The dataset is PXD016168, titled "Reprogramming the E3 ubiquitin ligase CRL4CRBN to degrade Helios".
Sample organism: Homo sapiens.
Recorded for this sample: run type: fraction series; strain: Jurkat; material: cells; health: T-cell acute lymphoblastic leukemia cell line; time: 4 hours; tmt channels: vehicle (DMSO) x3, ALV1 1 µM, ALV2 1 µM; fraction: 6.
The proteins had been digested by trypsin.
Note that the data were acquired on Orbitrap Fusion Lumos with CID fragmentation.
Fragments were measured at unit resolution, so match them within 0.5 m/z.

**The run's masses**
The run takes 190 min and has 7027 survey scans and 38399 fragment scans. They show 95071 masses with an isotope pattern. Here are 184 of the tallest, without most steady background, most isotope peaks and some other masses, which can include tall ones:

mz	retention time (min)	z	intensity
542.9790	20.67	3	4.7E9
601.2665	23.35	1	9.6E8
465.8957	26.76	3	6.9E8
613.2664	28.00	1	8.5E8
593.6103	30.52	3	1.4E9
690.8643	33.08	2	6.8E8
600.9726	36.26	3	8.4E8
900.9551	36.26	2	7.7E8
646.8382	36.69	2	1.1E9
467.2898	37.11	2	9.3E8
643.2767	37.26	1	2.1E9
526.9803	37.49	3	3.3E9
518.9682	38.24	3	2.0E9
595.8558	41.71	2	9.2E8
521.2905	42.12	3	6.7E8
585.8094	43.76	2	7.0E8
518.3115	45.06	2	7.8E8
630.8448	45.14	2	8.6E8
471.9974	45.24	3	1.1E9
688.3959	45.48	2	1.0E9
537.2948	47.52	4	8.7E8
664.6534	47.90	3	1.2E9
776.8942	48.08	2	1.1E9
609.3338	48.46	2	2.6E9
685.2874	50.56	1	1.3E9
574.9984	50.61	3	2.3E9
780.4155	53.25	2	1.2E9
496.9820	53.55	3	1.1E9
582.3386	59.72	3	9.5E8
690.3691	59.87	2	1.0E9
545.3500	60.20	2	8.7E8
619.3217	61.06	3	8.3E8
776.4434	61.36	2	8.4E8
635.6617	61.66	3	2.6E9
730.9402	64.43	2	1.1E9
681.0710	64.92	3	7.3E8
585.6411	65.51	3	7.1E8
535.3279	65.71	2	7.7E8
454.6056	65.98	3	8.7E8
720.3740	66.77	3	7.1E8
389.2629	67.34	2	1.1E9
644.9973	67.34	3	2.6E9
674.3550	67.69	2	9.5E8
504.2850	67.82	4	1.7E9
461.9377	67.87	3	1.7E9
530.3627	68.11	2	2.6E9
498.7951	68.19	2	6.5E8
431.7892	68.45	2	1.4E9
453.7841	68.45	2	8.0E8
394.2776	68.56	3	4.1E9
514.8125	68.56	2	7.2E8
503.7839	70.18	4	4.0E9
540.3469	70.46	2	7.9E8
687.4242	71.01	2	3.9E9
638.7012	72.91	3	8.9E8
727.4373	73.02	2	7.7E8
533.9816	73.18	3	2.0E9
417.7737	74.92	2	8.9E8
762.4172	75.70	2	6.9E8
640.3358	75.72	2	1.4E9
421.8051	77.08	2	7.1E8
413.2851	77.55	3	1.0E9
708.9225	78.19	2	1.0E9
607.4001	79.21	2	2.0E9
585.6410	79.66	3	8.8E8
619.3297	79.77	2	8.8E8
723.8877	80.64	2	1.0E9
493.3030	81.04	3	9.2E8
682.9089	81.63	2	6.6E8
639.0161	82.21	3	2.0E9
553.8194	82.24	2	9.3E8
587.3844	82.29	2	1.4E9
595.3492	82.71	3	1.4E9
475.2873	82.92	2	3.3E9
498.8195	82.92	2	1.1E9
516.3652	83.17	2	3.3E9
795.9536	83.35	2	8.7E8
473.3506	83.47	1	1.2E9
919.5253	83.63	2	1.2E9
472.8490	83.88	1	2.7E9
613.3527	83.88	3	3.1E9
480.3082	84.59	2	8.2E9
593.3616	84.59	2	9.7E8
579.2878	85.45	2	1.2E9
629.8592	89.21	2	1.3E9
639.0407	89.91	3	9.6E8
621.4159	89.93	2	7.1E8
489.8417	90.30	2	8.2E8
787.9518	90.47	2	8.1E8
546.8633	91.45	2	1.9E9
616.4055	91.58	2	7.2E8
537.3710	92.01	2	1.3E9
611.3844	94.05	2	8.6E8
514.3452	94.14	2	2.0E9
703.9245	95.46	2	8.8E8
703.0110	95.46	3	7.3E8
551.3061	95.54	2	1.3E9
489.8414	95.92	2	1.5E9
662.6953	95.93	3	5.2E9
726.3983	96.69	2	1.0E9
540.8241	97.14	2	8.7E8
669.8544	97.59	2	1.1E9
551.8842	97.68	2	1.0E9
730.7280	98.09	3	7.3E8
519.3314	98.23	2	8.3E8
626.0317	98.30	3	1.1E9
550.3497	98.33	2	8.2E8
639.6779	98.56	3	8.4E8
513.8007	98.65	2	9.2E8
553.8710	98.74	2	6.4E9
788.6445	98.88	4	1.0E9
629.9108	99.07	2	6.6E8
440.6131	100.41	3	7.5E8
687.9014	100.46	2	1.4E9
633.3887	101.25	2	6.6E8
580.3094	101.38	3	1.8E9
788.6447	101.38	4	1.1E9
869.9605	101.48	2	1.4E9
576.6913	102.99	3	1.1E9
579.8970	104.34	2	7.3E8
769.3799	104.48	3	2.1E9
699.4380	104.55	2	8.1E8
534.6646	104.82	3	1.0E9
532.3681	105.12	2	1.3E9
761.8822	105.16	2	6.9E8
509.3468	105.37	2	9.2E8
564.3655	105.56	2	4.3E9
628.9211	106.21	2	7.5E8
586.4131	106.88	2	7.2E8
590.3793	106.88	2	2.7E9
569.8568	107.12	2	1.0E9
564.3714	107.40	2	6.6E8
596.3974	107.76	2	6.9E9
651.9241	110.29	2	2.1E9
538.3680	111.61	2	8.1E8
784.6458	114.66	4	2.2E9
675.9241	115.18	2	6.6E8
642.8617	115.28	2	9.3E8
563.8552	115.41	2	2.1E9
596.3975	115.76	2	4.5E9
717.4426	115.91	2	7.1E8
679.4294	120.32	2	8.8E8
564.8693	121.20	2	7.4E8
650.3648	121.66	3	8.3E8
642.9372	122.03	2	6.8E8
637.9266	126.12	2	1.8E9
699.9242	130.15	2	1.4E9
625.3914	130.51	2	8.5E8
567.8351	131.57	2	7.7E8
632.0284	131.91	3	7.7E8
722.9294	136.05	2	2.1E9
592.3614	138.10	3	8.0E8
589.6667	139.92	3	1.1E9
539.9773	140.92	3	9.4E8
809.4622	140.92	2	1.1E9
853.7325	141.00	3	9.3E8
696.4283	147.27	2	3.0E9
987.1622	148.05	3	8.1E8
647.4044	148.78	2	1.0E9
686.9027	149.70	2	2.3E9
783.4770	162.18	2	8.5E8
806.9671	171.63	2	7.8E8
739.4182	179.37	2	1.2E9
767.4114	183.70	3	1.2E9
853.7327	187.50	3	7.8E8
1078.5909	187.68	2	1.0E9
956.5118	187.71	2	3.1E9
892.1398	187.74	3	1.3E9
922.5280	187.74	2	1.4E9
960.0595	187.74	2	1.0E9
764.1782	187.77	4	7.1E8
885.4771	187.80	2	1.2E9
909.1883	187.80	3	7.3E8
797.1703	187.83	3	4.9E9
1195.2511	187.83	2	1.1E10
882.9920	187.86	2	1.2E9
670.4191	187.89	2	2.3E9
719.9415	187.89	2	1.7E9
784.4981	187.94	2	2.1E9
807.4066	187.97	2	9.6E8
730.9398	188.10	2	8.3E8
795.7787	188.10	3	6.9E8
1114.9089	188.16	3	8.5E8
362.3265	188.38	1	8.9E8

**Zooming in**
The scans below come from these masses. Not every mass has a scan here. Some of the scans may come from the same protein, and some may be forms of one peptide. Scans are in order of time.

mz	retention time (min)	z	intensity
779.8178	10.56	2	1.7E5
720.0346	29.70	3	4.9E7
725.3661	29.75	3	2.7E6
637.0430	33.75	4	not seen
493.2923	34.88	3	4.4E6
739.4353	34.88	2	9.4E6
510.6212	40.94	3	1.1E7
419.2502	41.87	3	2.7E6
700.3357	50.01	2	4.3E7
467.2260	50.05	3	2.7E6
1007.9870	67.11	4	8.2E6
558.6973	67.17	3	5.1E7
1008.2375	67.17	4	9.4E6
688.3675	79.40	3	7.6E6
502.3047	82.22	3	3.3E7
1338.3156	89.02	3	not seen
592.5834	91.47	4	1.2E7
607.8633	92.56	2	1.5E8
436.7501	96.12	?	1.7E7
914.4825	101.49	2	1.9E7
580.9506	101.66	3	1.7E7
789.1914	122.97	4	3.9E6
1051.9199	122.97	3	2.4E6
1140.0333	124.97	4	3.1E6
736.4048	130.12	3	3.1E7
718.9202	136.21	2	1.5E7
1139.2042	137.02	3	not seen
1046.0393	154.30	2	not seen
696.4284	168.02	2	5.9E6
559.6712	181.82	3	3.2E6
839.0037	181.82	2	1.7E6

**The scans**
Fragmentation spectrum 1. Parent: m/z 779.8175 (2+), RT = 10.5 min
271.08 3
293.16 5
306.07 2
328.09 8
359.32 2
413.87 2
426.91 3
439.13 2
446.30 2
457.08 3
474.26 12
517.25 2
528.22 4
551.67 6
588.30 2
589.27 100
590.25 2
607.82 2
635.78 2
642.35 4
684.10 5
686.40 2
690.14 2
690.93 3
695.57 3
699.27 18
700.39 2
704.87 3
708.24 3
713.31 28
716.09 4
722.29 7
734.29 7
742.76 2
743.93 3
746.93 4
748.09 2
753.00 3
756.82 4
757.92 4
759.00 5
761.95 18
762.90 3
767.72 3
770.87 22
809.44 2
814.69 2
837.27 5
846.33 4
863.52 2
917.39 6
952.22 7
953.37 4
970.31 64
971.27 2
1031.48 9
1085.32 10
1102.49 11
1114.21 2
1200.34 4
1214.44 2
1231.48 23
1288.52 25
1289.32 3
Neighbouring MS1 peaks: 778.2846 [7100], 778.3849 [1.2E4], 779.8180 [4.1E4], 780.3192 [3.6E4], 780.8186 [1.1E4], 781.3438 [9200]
Fragment assignments:
  271.08 y2
  328.09 y3
  439.13 y4-H2O
  446.30 a2
  457.08 y4
  474.26 b2
  528.22 y5
  589.27 b3
  590.25 b3 isotope
  642.35 y6
  686.40 b4
  713.31 y7
  770.87 precursor-H2O++
  846.33 b5
  917.39 b6
  970.31 y9
  971.27 y9 isotope
  1031.48 b7
  1085.32 y10
  1102.49 b8
  1200.34 y11
  1214.44 b9-NH3
  1231.48 b9
  1288.52 b10
  1289.32 b10 isotope
Proposed peptides: {"(tmt)-EDDPC(cam)ANAEGHD": "99%"}

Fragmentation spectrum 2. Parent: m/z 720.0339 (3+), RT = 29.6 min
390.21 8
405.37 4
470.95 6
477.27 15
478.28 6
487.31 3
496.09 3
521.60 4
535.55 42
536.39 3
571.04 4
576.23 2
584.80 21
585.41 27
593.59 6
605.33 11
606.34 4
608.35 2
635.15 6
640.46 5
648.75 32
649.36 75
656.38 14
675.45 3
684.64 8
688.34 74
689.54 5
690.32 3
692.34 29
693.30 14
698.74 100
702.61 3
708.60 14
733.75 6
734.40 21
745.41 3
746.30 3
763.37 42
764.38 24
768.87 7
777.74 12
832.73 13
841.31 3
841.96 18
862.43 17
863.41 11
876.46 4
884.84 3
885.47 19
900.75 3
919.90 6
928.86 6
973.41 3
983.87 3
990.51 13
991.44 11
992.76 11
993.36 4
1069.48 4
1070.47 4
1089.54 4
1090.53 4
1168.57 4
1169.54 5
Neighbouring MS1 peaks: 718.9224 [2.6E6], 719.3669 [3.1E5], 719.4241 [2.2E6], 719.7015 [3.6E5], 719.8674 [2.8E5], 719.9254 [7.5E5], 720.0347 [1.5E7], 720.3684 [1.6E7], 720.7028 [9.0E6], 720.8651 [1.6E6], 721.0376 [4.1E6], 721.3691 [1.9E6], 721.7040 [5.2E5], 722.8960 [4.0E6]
Fragment assignments:
  390.21 y3
  477.27 y4
  535.55 b7++
  584.80 b8++
  605.33 y5
  606.34 y5 isotope
  608.35 b3
  648.75 b9++
  692.34 y6
  693.30 y6 isotope
  698.74 b10++
  745.41 y7-H2O
  763.37 y7
  764.38 y7 isotope
  777.74 b12++
  832.73 y15++ or b13-H2O++
  862.43 y8
  863.41 y8 isotope
  990.51 y9
  992.76 b16++
  1069.48 b7
  1089.54 y10
  1168.57 b8
Proposed peptides: {"(tmt)-QHLSNMEVQVASQSSQR": "99%"}

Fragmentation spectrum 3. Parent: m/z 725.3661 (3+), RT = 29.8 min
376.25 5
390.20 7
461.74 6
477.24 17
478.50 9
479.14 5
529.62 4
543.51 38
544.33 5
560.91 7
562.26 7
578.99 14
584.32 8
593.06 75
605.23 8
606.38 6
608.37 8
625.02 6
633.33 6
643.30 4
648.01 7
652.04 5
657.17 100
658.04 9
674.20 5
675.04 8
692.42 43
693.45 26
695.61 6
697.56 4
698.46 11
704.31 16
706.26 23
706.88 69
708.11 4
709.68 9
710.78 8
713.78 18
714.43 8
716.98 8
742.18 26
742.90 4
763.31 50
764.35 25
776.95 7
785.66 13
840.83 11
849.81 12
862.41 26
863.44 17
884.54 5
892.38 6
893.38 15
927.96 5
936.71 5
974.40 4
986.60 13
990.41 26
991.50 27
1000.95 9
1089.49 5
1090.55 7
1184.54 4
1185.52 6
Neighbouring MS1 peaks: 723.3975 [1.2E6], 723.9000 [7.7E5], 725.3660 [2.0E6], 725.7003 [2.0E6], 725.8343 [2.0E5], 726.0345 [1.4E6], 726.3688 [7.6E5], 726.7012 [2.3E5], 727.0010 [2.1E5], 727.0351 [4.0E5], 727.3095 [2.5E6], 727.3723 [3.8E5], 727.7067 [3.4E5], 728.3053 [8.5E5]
Relative to scan 2, the neutral mass is about 16.00 Da heavier. Shared peaks include scan 2's y3, y4, y5, y6, y7, y8, y9 and y10. Moved by the same mass, divided by the ion's charge: scan 2's b7++ to 543.51, b8 to 1184.54, b8++ to 593.06, b9++ to 657.17, b10++ to 706.26.
Fragment assignments:
  390.20 y3
  477.24 y4
  543.51 b7++
  593.06 b8++
  605.23 y5
  608.37 b3
  657.17 b9++
  692.42 y6
  693.45 y6 isotope
  706.26 b10++
  742.18 b11++
  763.31 y7
  764.35 y7 isotope
  785.66 b12++
  849.81 b13++
  862.41 y8
  863.44 y8 isotope
  893.38 b14++
  990.41 y9
  991.50 b16-H2O++
  1000.95 b16++
  1089.49 y10
  1184.54 b8
Proposed peptides: {"(tmt)-QHLSNM(ox)EVQVASQSSQR": "99%"}

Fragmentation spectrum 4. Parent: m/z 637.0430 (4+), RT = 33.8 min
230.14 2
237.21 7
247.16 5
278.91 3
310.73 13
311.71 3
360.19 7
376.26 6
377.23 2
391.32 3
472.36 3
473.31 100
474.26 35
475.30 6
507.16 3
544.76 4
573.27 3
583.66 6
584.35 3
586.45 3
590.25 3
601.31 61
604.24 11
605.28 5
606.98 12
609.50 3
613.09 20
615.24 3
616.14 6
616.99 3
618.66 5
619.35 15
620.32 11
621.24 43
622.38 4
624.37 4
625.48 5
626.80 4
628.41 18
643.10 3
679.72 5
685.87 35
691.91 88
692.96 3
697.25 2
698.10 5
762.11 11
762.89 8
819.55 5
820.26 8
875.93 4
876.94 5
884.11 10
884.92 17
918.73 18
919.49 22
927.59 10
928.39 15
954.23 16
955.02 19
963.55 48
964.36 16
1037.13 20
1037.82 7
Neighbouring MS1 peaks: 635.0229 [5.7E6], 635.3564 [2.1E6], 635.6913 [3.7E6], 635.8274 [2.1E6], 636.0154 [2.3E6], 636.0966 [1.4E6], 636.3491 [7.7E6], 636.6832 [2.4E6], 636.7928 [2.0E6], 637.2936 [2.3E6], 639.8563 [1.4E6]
Fragment assignments: no ion series assigned
Proposed peptides: unidentified

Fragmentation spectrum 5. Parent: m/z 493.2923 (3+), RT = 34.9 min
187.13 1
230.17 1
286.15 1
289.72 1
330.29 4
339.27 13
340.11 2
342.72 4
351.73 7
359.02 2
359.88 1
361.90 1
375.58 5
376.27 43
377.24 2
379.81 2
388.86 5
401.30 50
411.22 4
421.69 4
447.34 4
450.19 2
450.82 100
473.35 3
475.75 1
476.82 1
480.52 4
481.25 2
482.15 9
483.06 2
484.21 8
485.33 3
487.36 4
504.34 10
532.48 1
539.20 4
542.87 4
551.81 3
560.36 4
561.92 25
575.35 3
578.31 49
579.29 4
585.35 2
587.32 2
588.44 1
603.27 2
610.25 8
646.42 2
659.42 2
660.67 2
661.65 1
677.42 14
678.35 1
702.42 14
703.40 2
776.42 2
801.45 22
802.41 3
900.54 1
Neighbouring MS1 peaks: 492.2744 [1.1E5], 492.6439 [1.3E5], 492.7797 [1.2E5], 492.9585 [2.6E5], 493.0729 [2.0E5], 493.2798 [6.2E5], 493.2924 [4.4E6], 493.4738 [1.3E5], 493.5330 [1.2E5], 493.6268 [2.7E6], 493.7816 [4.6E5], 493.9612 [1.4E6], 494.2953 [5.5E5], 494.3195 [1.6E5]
Fragment assignments:
  339.27 y4++
  342.72 b5-H2O++
  351.73 b5++
  376.27 y1
  377.24 y1 isotope
  379.81 y5-H2O++
  388.86 y5++
  401.30 b6++
  450.82 b7++
  473.35 y2-H2O
  484.21 b3-H2O
  485.33 b3-H2O isotope
  542.87 b9-H2O++
  551.81 b9++
  560.36 y3-H2O
  575.35 a4
  578.31 y3
  579.29 y3 isotope
  677.42 y4
  678.35 y4 isotope
  702.42 b5
  703.40 b5 isotope
  801.45 b6
  802.41 b6 isotope
  900.54 b7
Proposed peptides: {"(tmt)-NASTVVVSDK(tmt)": "99%"}

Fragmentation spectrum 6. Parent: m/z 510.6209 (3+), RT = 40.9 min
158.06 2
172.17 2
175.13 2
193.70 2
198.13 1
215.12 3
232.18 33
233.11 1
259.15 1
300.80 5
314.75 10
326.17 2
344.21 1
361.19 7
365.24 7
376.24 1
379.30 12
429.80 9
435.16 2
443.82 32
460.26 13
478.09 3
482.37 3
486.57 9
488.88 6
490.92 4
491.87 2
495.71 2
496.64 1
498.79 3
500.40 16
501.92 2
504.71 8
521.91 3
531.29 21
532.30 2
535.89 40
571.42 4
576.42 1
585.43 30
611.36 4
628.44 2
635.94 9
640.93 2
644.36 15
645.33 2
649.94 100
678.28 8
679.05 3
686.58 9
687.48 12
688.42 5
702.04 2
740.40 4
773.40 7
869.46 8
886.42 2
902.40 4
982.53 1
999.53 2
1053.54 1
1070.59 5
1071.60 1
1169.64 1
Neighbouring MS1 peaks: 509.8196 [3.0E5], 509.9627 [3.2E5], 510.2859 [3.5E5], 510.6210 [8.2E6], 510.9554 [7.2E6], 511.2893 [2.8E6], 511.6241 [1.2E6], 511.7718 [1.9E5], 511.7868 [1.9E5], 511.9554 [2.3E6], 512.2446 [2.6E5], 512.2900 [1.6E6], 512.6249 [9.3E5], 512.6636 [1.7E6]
Fragment assignments:
  158.06 y1-NH3
  175.13 y1
  215.12 y2-NH3
  232.18 y2
  314.75 b3++
  361.19 y3
  379.30 b4++
  443.82 b5++
  460.26 y4
  482.37 b2-NH3
  500.40 b6++
  504.71 precursor-H2O+++
  531.29 y5
  532.30 y5 isotope
  535.89 b7++
  585.43 b8++
  611.36 b3-NH3
  628.44 b3
  644.36 y6
  645.33 y6 isotope
  649.94 b9++
  678.28 b10++
  740.40 b4-NH3
  773.40 y7
  869.46 b5-NH3
  886.42 b5
  902.40 y8
  999.53 b6
  1070.59 b7
  1071.60 b7 isotope
  1169.64 b8
Proposed peptides: {"(tmt)-RLEEELAVEGR": "99%"}

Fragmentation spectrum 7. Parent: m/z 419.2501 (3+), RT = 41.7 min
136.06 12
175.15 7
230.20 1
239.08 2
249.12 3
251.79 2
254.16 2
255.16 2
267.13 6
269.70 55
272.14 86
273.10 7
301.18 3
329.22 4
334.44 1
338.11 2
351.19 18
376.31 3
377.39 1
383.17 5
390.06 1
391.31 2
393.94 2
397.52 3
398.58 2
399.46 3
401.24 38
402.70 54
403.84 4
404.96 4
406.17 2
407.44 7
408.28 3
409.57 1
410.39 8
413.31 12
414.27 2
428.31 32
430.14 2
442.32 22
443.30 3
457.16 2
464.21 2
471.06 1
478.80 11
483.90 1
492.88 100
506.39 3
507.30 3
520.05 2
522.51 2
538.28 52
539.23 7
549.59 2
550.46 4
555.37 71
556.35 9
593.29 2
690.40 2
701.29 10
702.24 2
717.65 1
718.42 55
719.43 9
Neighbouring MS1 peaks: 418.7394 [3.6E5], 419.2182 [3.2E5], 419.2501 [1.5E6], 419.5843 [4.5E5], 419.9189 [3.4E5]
Fragment assignments:
  136.06 immonium Y
  175.15 y1
  254.16 y2-H2O
  255.16 y2-NH3
  269.70 y4++
  272.14 y2
  301.18 a1
  329.22 b1
  351.19 y5++
  383.17 y3-H2O
  401.24 y3
  413.31 precursor-H2O+++
  428.31 b5++
  442.32 b2
  443.30 b2 isotope
  492.88 b6++
  538.28 y4
  539.23 y4 isotope
  555.37 b3
  556.35 b3 isotope
  701.29 y5
  702.24 y5 isotope
  718.42 b4
  719.43 b4 isotope
Proposed peptides: {"(tmt)-VLLYHEPR": "99%"}

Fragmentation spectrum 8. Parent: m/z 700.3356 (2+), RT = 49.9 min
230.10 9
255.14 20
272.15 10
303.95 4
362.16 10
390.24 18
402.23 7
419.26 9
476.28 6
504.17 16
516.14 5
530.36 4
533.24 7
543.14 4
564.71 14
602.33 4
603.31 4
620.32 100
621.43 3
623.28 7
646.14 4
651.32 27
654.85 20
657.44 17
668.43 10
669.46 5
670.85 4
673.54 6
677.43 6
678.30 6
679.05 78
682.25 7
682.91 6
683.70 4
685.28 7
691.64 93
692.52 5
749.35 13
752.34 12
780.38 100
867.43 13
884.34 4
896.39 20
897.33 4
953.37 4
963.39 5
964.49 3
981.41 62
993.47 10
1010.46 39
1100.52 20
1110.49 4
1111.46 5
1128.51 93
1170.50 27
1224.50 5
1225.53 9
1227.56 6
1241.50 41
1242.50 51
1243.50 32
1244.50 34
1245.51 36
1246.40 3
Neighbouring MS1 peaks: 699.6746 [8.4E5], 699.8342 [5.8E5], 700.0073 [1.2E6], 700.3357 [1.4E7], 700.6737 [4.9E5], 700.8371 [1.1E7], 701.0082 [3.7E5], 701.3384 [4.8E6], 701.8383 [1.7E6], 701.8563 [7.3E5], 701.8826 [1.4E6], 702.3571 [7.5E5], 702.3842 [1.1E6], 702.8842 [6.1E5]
Fragment assignments:
  255.14 y2-NH3
  272.15 y2
  362.16 a1
  390.24 b1
  402.23 y3-NH3
  419.26 y3
  476.28 a2
  504.17 b2
  533.24 y4
  602.33 y5-H2O
  603.31 y5-NH3
  620.32 y5
  621.43 y5 isotope
  623.28 a3
  651.32 b3
  691.64 precursor-H2O++
  749.35 y6
  752.34 a4
  780.38 b4
  867.43 b5
  896.39 y7
  897.33 y7 isotope
  953.37 a6
  963.39 b6-H2O
  981.41 b6
  993.47 y8-NH3
  1010.46 y8
  1100.52 a7
  1110.49 b7-H2O
  1111.46 b7-NH3
  1128.51 b7
  1225.53 b8
Proposed peptides: {"(tmt)-C(cam)NFESNFPR": "99%"}

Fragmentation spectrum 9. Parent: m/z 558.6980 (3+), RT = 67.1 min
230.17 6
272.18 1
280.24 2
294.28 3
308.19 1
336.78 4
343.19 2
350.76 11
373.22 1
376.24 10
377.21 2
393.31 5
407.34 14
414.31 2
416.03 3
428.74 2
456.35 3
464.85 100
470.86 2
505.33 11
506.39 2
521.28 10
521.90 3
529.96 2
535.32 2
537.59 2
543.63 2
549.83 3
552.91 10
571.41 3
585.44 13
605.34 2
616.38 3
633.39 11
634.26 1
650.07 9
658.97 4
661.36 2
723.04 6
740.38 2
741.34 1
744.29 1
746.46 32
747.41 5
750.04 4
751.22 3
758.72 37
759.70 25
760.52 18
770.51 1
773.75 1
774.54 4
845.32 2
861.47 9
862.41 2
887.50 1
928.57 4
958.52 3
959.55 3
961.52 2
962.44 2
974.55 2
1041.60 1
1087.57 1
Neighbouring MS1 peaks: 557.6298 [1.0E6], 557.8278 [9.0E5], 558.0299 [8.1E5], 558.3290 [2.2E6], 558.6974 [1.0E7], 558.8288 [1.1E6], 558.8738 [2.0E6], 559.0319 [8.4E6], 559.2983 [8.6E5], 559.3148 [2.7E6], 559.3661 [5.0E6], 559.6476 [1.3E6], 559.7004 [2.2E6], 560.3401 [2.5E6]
Fragment assignments:
  294.28 b1++
  350.76 b2++
  376.24 y1
  377.21 y1 isotope
  407.34 b3++
  464.85 b4++
  505.33 y2
  506.39 y2 isotope
  521.28 b5++
  535.32 y7-H2O++
  552.91 precursor-H2O+++
  585.44 b6++
  616.38 y3-NH3
  633.39 y3
  634.26 y3 isotope
  650.07 b7++
  746.46 y4
  747.41 y4 isotope
  861.47 y5
  862.41 y5 isotope
  928.57 b4
  974.55 y6
Proposed peptides: {"(tmt)-K(tmt)IIDIQEK(tmt)": "55%", "(tmt)-K(tmt)LIDIQEK(tmt)": "40%"}
Mass alone cannot separate the I and L versions.

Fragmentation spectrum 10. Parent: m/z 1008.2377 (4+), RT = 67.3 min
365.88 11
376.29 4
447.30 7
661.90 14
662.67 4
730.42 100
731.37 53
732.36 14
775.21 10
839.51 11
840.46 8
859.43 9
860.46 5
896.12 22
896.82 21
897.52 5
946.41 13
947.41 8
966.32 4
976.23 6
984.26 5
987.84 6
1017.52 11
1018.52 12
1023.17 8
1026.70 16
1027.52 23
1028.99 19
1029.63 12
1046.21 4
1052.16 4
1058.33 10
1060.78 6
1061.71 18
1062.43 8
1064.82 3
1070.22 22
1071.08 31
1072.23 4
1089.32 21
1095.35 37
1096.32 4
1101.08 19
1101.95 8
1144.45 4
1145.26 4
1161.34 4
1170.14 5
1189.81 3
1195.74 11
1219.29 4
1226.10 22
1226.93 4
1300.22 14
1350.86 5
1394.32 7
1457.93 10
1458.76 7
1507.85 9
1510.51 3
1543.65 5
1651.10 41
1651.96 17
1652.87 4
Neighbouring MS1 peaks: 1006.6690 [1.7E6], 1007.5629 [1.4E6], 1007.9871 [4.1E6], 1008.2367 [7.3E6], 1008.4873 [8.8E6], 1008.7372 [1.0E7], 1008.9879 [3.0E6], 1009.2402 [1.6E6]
Fragment assignments:
  365.88 y5++
  376.29 y1
  447.30 y2
  661.90 b9++
  730.42 y5
  731.37 y5 isotope
  775.21 b11++
  839.51 b12++
  859.43 y6
  860.46 y6 isotope
  896.12 b13++
  897.52 y15++
  946.41 y7
  947.41 y7 isotope
  966.32 b6
  976.23 b14++
  1017.52 y8
  1026.70 b15++
  1062.43 b7-H2O
  1070.22 b16++
Proposed peptides: {"(tmt)-ENENIHNQNPEELC(cam)TSPTLM(ox)TSQVASEPGEAK(tmt) via the M+1 peak": "80%", "other": "20%"}

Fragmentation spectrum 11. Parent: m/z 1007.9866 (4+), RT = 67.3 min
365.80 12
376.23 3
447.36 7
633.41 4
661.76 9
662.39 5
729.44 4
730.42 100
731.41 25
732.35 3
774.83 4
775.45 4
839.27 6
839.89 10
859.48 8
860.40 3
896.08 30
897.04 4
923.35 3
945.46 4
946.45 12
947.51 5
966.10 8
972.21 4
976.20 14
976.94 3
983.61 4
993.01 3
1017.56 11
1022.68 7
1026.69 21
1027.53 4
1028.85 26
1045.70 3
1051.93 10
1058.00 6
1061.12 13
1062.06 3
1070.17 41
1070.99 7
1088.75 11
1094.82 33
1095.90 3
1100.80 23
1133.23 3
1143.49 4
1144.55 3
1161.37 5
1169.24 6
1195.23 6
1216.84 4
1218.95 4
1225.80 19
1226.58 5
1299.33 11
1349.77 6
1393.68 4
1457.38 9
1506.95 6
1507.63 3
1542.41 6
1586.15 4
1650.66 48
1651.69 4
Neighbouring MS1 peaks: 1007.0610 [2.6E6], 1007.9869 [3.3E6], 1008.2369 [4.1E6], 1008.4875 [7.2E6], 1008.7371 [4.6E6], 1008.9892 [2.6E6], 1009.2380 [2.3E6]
Fragment assignments:
  365.80 y5++
  376.23 y1
  447.36 y2
  633.41 y4
  661.76 b9++
  730.42 y5
  731.41 y5 isotope
  774.83 b11++
  839.89 b12++
  859.48 y6
  860.40 y6 isotope
  896.08 b13++
  946.45 y7 or y16++
  976.20 b14++
  1017.56 y8
  1026.69 b15++
  1061.12 b16-H2O++
  1070.17 b16++
  1169.24 b18++
  1225.80 b19++
  1299.33 b20++
  1349.77 b21++
  1457.38 b23++
  1506.95 b24++
  1542.41 b25++
  1650.66 b27++
Proposed peptides: {"(tmt)-ENENIHNQNPEELC(cam)TSPTLM(ox)TSQVASEPGEAK(tmt)": "99%"}

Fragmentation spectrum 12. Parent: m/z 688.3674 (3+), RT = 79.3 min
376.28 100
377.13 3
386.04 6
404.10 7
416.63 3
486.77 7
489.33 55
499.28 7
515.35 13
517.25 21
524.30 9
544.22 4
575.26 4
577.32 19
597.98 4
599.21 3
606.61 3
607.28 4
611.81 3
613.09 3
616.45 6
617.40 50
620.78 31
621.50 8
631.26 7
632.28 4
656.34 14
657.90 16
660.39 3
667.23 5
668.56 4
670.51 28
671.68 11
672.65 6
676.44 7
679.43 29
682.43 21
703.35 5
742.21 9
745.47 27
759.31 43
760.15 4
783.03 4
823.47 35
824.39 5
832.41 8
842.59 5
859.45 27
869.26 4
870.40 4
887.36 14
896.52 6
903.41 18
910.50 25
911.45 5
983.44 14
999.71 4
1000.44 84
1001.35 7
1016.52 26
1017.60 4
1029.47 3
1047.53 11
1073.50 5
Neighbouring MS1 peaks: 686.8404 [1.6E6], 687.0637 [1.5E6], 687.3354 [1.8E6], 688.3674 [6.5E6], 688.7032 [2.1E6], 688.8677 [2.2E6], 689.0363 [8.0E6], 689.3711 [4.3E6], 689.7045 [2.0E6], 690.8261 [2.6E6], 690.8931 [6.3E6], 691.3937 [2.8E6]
Fragment assignments:
  499.28 y5
  515.35 y10-H2O++
  524.30 y10++
  577.32 b9++
  616.45 y12++
  620.78 b10++
  682.43 precursor-H2O+++
  703.35 b5
  783.03 b13++
  823.47 y8
  824.39 y8 isotope
  832.41 b6
  887.36 b16-H2O++
  896.52 b16++
  903.41 b7
  910.50 y9
  911.45 y9 isotope
  1016.52 b8
  1017.60 b8 isotope
  1047.53 y10
Proposed peptides: {"(tmt)-TD(-h2o)GFAEAIHSPQVAGVPR": "50%", "(tmt)-T(-h2o)DGFAEAIHSPQVAGVPR": "35%", "other": "15%"}
These differ only in where the modification sits.

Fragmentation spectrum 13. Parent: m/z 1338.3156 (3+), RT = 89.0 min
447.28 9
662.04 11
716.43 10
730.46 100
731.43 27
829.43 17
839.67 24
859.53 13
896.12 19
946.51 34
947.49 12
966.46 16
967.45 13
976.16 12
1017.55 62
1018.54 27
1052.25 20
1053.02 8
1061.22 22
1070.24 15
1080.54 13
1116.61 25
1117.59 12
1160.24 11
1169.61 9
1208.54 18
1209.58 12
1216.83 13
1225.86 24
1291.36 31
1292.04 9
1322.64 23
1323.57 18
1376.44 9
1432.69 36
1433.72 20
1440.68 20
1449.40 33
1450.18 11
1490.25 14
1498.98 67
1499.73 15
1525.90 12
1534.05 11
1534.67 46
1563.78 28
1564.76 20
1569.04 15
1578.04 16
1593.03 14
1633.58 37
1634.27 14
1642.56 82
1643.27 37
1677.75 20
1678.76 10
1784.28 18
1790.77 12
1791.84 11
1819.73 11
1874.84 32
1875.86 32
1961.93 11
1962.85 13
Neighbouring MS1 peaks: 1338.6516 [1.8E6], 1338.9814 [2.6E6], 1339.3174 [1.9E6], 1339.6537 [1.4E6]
Against scan 11, this peptide measures about 15.99 Da lighter. The peaks in common include scan 11's b13++, b14++, b16++, b19++, y2, y5, y6 and y8. Shifted by that mass, divided by the ion's charge: scan 11's b20++ to 1291.36, b23++ to 1449.40, b24++ to 1498.98, b25++ to 1534.67, b27++ to 1642.56.
Fragment assignments:
  447.28 y2
  662.04 b9++
  716.43 b4
  730.46 y5
  731.43 y5 isotope
  829.43 b5
  839.67 b12++
  859.53 y6
  896.12 b13++
  946.51 y7
  947.49 y7 isotope
  966.46 b6
  976.16 b14++
  1017.55 y8
  1018.54 y8 isotope
  1061.22 b16-H2O++
  1070.24 b16++
  1080.54 b7
  1116.61 y9
  1117.59 y9 isotope
  1160.24 b18-H2O++ or y20-NH3++
  1208.54 b8
  1209.58 b8 isotope
  1225.86 b19++
  1291.36 b20++
  1322.64 b9
  1323.57 b9 isotope
  1432.69 y12
  1433.72 y12 isotope
  1449.40 b23++
  1498.98 b24++
  1534.67 b25++
  1563.78 y13
  1564.76 y13 isotope
  1578.04 b26++
  1593.03 y27++
  1642.56 b27++
  1677.75 b12
  1678.76 b12 isotope
  1784.28 b30++
  1790.77 b13
  1791.84 b13 isotope
  1874.84 y16
  1875.86 y16 isotope
  1961.93 y17
  1962.85 y17 isotope
Proposed peptides: {"(tmt)-ENENIHNQNPEELC(cam)TSPTLMTSQVASEPGEAK(tmt)": "99%"}

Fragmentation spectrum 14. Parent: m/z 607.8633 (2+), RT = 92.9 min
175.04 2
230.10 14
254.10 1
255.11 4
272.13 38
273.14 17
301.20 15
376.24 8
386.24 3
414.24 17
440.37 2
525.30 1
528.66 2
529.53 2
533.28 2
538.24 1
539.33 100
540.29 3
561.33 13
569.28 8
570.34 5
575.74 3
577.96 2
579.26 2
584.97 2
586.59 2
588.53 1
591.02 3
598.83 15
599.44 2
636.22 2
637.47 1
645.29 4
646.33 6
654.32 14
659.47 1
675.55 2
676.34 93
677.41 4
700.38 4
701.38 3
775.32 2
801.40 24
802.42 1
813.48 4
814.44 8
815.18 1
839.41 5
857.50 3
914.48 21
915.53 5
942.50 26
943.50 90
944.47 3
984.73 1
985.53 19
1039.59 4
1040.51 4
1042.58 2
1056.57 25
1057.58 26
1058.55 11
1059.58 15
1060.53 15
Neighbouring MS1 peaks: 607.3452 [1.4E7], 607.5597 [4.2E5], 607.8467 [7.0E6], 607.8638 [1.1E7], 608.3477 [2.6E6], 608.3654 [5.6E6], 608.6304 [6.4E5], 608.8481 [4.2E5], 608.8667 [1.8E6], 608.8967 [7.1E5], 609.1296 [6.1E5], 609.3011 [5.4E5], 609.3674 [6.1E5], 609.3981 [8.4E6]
Fragment assignments:
  175.04 y1
  255.11 y2-NH3
  272.13 y2
  386.24 b1
  440.37 b2-NH3
  598.83 precursor-H2O++
  645.29 y5
  700.38 b4-NH3
  814.44 b5
  943.50 b6
  944.47 b6 isotope
  1040.51 b7
Proposed peptides: {"(tmt)-RALFPEPR": "95%"}

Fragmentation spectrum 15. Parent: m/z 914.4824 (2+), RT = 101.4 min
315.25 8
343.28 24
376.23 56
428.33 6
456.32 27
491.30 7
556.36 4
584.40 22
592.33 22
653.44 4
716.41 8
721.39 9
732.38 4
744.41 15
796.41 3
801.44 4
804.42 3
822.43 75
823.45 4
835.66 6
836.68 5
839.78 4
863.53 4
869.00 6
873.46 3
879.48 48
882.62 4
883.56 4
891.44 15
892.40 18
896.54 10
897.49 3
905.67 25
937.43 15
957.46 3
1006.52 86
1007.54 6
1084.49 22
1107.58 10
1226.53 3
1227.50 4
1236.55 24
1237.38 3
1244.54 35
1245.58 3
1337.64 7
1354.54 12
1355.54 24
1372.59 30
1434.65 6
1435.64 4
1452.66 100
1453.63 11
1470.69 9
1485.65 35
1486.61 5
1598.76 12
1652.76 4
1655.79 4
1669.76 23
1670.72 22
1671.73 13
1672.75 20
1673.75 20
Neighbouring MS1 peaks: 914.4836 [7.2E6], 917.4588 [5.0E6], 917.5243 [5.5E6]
Fragment assignments:
  315.25 a1
  343.28 b1
  376.23 y1
  428.33 a2
  456.32 b2
  491.30 y2
  556.36 a3
  584.40 b3
  592.33 y3
  716.41 a4
  721.39 y4
  744.41 b4
  804.42 y5-H2O
  822.43 y5
  823.45 y5 isotope
  863.53 a5
  873.46 b5-H2O
  891.44 b5
  905.67 precursor-H2O++
  937.43 y6
  1006.52 b6
  1007.54 b6 isotope
  1084.49 y7
  1107.58 b7
  1226.53 y8-H2O
  1227.50 y8-NH3
  1236.55 b8
  1237.38 b8 isotope
  1244.54 y8
  1245.58 y8 isotope
  1337.64 b9
  1354.54 y9-H2O
  1355.54 y9-NH3
  1372.59 y9
  1434.65 b10-H2O
  1452.66 b10
  1453.63 b10 isotope
  1485.65 y10
  1486.61 y10 isotope
Proposed peptides: {"(tmt)-LIQC(cam)FDTETDK(tmt)": "99%"}

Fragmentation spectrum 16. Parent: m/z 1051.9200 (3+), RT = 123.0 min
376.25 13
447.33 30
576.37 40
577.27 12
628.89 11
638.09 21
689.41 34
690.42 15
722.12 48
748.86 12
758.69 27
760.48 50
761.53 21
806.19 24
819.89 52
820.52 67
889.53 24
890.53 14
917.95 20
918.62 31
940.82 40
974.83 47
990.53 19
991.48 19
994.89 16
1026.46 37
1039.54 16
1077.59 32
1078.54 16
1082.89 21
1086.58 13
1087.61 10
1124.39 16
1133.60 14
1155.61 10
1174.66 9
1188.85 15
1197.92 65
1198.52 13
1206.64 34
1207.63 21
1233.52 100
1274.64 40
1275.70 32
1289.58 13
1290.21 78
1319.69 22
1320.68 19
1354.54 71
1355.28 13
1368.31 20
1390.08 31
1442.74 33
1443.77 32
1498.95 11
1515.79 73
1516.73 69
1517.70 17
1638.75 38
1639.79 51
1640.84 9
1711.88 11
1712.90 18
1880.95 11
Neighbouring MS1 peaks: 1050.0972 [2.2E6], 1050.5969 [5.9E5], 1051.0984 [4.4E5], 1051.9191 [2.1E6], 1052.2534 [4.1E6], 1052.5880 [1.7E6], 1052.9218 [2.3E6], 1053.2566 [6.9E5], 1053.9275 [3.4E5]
Fragment assignments:
  376.25 y1
  447.33 y2
  576.37 y3
  577.27 y3 isotope
  638.09 b10++
  689.41 y4
  690.42 y4 isotope
  722.12 b12++
  758.69 y12++
  760.48 y5
  761.53 y5 isotope
  819.89 b14++
  889.53 y6
  890.53 y6 isotope
  917.95 b16++
  940.82 y16++
  974.83 b17++
  990.53 y7
  991.48 y17++
  1039.54 b18++
  1077.59 y8
  1078.54 y8 isotope
  1082.89 b19++
  1086.58 b8
  1087.61 b8 isotope
  1133.60 b20++
  1155.61 b9-H2O
  1188.85 b21-H2O++
  1197.92 b21++
  1198.52 y21++
  1206.64 y9
  1207.63 y9 isotope
  1233.52 b22++
  1274.64 b10
  1275.70 b10 isotope
  1289.58 b23++
  1319.69 y10
  1320.68 y10 isotope
  1354.54 b24++
  1390.08 b25++
  1442.74 b12
  1443.77 b12 isotope
  1515.79 y12
  1516.73 y12 isotope
  1638.75 b14
  1711.88 y14
Proposed peptides: {"(tmt)-RPSTSQTVSTPAPVPVIESTEAIEAK(tmt)": "99%"}

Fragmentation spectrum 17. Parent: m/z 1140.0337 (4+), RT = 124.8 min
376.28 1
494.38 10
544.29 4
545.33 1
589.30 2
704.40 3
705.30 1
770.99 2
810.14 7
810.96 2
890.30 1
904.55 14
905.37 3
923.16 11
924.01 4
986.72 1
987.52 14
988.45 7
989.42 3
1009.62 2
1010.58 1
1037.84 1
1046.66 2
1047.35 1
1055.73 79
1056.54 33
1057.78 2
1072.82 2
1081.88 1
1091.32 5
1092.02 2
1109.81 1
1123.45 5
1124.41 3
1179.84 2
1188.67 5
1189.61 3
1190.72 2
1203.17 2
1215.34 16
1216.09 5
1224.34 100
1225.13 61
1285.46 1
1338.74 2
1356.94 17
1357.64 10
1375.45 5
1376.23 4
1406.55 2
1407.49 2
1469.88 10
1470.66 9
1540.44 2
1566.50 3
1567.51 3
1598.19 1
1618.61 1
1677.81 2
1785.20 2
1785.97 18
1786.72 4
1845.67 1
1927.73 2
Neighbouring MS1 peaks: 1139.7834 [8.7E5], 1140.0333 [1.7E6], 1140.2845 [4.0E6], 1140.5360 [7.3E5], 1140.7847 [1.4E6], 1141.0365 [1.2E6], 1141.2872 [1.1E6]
Fragment assignments:
  494.38 y7++
  544.29 y3
  545.33 y3 isotope
  589.30 b3
  704.40 y4
  705.30 y4 isotope
  810.14 y13++
  904.55 b15++
  923.16 y15++
  987.52 y7
  988.45 y7 isotope
  1009.62 b17++
  1055.73 y18++
  1091.32 y19++
  1188.67 b21++
  1215.34 b22-H2O++
  1224.34 b22++
  1356.94 b25++
  1375.45 y25++
  1469.88 b27++
  1566.50 y29++
Proposed peptides: {"(tmt)-EDDPC(cam)ANAEGHDPGLPLGSLTAPPAPEPSAC(cam)SEPGEC(cam)PAK(tmt) via the M+1 peak": "90%"}

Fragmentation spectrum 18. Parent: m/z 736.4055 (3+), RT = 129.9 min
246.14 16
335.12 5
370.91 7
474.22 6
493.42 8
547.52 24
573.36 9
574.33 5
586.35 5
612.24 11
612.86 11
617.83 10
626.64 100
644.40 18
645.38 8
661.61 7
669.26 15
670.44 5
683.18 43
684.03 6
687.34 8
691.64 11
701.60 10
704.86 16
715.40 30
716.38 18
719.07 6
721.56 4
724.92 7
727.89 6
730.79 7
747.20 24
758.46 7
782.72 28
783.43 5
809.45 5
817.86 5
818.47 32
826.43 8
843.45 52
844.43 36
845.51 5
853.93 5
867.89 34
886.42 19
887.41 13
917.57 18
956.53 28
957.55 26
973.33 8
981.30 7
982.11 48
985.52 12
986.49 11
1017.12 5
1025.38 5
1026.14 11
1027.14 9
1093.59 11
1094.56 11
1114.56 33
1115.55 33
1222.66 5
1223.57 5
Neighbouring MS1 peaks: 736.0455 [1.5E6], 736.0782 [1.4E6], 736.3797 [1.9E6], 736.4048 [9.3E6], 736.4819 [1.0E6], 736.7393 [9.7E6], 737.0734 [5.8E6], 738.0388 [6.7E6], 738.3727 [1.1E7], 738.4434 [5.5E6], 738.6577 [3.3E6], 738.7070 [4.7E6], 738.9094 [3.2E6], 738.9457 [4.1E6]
Fragment assignments:
  246.14 y2
  474.22 y4
  493.42 b7++
  547.52 y10++
  573.36 y5
  586.35 b3
  612.24 y11++
  626.64 b9++
  644.40 y6
  645.38 y6 isotope
  661.61 y12++
  669.26 b4-H2O
  670.44 b4-H2O isotope
  683.18 b10++
  687.34 b4
  715.40 y7
  747.20 b11++
  758.46 b5
  782.72 b12++
  817.86 b13++
  826.43 y8-NH3
  843.45 y8
  844.43 y8 isotope
  867.89 y16++ or b14++
  886.42 b6
  887.41 b6 isotope
  956.53 y9
  985.52 b7
  1017.12 b17++
  1093.59 y10
  1114.56 b8
  1222.66 y11
Proposed peptides: {"(tmt)-ENLTAQVEHLQAAVVEAR": "99%"}

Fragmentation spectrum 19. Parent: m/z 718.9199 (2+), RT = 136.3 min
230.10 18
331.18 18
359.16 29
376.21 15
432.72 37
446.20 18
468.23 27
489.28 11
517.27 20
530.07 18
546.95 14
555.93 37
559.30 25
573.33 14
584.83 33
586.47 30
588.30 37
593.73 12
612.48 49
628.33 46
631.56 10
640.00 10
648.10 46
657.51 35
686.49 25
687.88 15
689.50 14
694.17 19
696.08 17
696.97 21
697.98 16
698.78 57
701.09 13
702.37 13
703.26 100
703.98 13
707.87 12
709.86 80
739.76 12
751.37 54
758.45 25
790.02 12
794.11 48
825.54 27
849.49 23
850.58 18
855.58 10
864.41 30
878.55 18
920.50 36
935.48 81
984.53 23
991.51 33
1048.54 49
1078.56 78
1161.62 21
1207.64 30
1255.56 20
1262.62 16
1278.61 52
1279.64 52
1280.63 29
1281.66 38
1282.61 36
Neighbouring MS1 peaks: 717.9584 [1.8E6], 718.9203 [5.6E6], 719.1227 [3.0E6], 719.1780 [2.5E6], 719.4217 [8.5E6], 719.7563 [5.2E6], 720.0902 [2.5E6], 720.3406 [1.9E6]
Fragment assignments:
  331.18 a1
  359.16 b1
  446.20 b2
  489.28 a3
  517.27 b3
  573.33 y5
  588.30 b4
  686.49 y6
  709.86 precursor-H2O++
  751.37 b5
  849.49 y7
  864.41 b6
  920.50 y8
  935.48 b7
  991.51 y9
  1048.54 b8
  1078.56 y10
  1161.62 b9
  1262.62 b10
Proposed peptides: {"(tmt)-ESAAYLALLTR": "99%"}

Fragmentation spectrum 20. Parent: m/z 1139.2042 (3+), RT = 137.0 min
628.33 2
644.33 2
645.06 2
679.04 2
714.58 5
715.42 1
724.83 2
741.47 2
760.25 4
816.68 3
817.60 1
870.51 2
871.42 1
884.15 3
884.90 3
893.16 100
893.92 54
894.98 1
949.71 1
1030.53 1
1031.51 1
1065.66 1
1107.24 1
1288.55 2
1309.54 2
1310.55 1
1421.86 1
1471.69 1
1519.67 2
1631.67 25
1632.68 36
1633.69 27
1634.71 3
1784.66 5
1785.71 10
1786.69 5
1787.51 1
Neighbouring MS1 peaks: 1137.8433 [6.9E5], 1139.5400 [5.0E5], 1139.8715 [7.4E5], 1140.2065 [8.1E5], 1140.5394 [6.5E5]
Fragment assignments:
  644.33 b9++
  760.25 y7
  816.68 b12++
  870.51 b6
  871.42 b6 isotope
  893.16 y17++
  1631.67 b12
  1784.66 y17
Proposed peptides: {"(tmt)-VLGELEC(cam)QEC(cam)AIPPGVDENSQTNGIADDR": "90%"}

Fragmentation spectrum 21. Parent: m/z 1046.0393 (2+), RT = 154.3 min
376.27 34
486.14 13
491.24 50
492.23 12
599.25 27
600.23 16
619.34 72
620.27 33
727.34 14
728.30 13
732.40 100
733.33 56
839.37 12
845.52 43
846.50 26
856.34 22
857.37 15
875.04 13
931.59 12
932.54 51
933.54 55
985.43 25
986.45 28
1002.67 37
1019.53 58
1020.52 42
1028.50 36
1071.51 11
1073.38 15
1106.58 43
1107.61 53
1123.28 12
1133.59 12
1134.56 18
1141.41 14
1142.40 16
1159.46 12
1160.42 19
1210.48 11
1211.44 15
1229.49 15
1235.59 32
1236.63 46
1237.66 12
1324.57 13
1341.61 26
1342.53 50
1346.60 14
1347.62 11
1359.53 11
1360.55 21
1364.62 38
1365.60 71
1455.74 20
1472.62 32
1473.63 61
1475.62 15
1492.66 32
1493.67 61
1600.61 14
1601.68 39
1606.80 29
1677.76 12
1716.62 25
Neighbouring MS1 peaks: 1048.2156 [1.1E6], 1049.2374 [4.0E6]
Fragment assignments:
  376.27 y1
  486.14 b5
  491.24 y2
  492.23 y2 isotope
  599.25 b6
  619.34 y3
  620.27 y3 isotope
  727.34 b7
  732.40 y4
  733.33 y4 isotope
  839.37 b8-NH3
  845.52 y5
  846.50 y5 isotope
  856.34 b8
  857.37 b8 isotope
  932.54 y6
  985.43 b9
  1019.53 y7
  1020.52 y7 isotope
  1106.58 y8
  1141.41 b11-H2O
  1142.40 b11-NH3
  1159.46 b11
  1229.49 b12-NH3
  1235.59 y9
  1341.61 b13-H2O
  1342.53 b13-NH3
  1346.60 y10-H2O
  1359.53 b13
  1364.62 y10
  1472.62 b14
  1475.62 y11-NH3
  1492.66 y11
  1600.61 b15
Proposed peptides: {"DDLAALQEESSSLLQDK(tmt)": "99%"}

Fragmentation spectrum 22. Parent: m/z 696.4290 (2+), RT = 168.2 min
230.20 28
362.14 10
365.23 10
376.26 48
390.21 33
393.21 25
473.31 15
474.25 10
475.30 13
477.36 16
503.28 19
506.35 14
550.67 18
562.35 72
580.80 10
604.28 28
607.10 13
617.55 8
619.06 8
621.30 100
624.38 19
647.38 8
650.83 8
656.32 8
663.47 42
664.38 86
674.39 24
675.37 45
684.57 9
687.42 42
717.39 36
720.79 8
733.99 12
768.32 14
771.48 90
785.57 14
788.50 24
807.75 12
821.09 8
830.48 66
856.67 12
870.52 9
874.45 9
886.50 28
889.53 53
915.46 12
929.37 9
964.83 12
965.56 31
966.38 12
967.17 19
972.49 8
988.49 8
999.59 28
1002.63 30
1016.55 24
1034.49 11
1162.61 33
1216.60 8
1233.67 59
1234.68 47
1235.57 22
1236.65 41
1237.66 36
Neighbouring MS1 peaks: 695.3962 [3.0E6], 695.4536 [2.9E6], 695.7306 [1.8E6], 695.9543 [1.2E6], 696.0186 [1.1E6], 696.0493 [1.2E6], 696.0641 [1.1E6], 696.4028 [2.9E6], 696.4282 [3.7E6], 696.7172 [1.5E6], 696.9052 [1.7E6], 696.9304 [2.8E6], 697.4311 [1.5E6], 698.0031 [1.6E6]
Fragment assignments:
  362.14 a1
  376.26 y1
  390.21 b1
  475.30 a2
  503.28 b2
  562.35 y2
  604.28 b3
  675.37 y3
  687.42 precursor-H2O++
  717.39 b4
  771.48 y4-NH3
  788.50 y4
  830.48 b5
  889.53 y5
  988.49 a6
  1002.63 y6
  1016.55 b6
Proposed peptides: {"(tmt)-C(cam)ITLLWK(tmt)": "99%"}

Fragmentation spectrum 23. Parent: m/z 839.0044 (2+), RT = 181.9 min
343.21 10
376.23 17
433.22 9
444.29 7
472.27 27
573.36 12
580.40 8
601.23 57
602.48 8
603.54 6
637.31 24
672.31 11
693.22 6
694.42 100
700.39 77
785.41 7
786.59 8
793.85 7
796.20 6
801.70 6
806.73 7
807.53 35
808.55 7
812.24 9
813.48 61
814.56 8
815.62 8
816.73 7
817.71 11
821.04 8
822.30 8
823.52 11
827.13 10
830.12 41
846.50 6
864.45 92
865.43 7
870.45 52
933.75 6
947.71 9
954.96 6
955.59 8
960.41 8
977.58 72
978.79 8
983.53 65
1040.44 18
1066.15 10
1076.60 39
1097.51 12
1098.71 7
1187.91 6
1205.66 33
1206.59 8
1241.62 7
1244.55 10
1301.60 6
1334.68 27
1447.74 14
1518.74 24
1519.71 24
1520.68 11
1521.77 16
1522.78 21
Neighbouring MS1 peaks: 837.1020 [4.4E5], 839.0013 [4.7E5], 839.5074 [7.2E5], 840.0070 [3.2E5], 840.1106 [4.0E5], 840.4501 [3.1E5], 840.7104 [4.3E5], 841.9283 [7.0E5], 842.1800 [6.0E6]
Fragment assignments:
  343.21 b1
  376.23 y1
  433.22 y2
  444.29 a2
  472.27 b2
  573.36 a3
  580.40 y3
  601.23 b3
  637.31 y4
  672.31 a4
  694.42 y5
  700.39 b4
  785.41 a5
  807.53 y6
  808.55 y6 isotope
  813.48 b5
  814.56 b5 isotope
  830.12 precursor-H2O++
  846.50 y7-H2O
  864.45 y7
  865.43 y7 isotope
  870.45 b6
  955.59 a7
  977.58 y8
  983.53 b7
  1040.44 b8
  1076.60 y9
  1097.51 b9
  1098.71 b9 isotope
  1205.66 y10
  1206.59 y10 isotope
  1244.55 b10
  1301.60 b11
  1334.68 y11
Proposed peptides: {"(tmt)-LEEVIGIGGFGK(tmt)": "99%"}

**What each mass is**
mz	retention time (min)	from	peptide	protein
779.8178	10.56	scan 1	(tmt)-EDDPC(cam)ANAEGHD	PWWP3A
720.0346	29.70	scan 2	(tmt)-QHLSNMEVQVASQSSQR	TPR
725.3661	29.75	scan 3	(tmt)-QHLSNM(ox)EVQVASQSSQR	TPR
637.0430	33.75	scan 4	not assigned	-
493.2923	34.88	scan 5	(tmt)-NASTVVVSDK(tmt)	PPP1R10
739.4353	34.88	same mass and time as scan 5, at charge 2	(tmt)-NASTVVVSDK(tmt)	PPP1R10
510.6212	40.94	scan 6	(tmt)-RLEEELAVEGR	CEP250
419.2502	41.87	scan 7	(tmt)-VLLYHEPR	PWWP3A
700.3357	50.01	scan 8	(tmt)-C(cam)NFESNFPR	CHAMP1
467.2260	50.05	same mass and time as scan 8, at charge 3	(tmt)-C(cam)NFESNFPR	CHAMP1
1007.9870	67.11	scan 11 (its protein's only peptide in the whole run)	(tmt)-ENENIHNQNPEELC(cam)TSPTLM(ox)TSQVASEPGEAK(tmt)	BIN2 (rests on one peptide)
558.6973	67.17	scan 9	(tmt)-K(tmt)IIDIQEK(tmt) (I or L uncertain)	TPR (or a close relative)
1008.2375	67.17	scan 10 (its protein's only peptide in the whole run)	(tmt)-ENENIHNQNPEELC(cam)TSPTLM(ox)TSQVASEPGEAK(tmt) via the M+1 peak (uncertain)	BIN2, if the peptide is right (rests on one peptide)
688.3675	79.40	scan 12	(tmt)-TD(-h2o)GFAEAIHSPQVAGVPR (site uncertain)	TPR
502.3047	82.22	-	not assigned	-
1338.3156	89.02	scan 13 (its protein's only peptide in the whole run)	(tmt)-ENENIHNQNPEELC(cam)TSPTLMTSQVASEPGEAK(tmt)	BIN2 (rests on one peptide)
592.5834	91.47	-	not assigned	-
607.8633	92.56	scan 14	(tmt)-RALFPEPR	CHAMP1
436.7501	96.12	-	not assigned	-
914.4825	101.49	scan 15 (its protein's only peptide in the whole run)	(tmt)-LIQC(cam)FDTETDK(tmt)	KBTBD4 (rests on one peptide)
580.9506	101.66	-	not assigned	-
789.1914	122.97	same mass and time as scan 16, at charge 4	(tmt)-RPSTSQTVSTPAPVPVIESTEAIEAK(tmt)	TPR
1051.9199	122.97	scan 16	(tmt)-RPSTSQTVSTPAPVPVIESTEAIEAK(tmt)	TPR
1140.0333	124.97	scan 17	(tmt)-EDDPC(cam)ANAEGHDPGLPLGSLTAPPAPEPSAC(cam)SEPGEC(cam)PAK(tmt) via the M+1 peak	PWWP3A
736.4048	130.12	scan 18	(tmt)-ENLTAQVEHLQAAVVEAR	CEP250
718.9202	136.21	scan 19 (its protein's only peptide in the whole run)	(tmt)-ESAAYLALLTR	MUS81 (rests on one peptide)
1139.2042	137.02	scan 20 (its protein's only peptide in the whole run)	(tmt)-VLGELEC(cam)QEC(cam)AIPPGVDENSQTNGIADDR	ARFGEF2 (rests on one peptide)
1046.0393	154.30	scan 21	DDLAALQEESSSLLQDK(tmt)	CEP250
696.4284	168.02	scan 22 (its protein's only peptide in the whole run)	(tmt)-C(cam)ITLLWK(tmt)	VLDLR (rests on one peptide)
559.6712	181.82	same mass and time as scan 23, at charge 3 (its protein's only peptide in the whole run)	(tmt)-LEEVIGIGGFGK(tmt)	MAP3K11 (rests on one peptide)
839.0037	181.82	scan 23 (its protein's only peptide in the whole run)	(tmt)-LEEVIGIGGFGK(tmt)	MAP3K11 (rests on one peptide)

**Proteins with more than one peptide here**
- Scans 1, 7 and 17: 3 peptides of PWWP domain-containing DNA repair factor 3A (PWWP3A, Q2TAK8). These scans cover residues 261-300 and 400-407 of its 710 residues.
- Scans 2, 3, 9, 12 and 16: 4 peptides of Nucleoprotein TPR (TPR, P12270). These scans cover residues 644-669, 906-922, 1420-1427 and 2146-2163 of its 2363 residues. 1 of the peptides could also come from a close relative.
- Scans 6, 18 and 21: 3 peptides of Centrosome-associated protein CEP250 (CEP250, Q9BV73). These scans cover residues 989-1005, 1351-1368 and 1870-1880 of its 2442 residues.
- Scans 8 and 14: 2 peptides of Chromosome alignment-maintaining phosphoprotein 1 (CHAMP1, Q96JM3). These scans cover residues 548-555 and 770-778 of its 812 residues.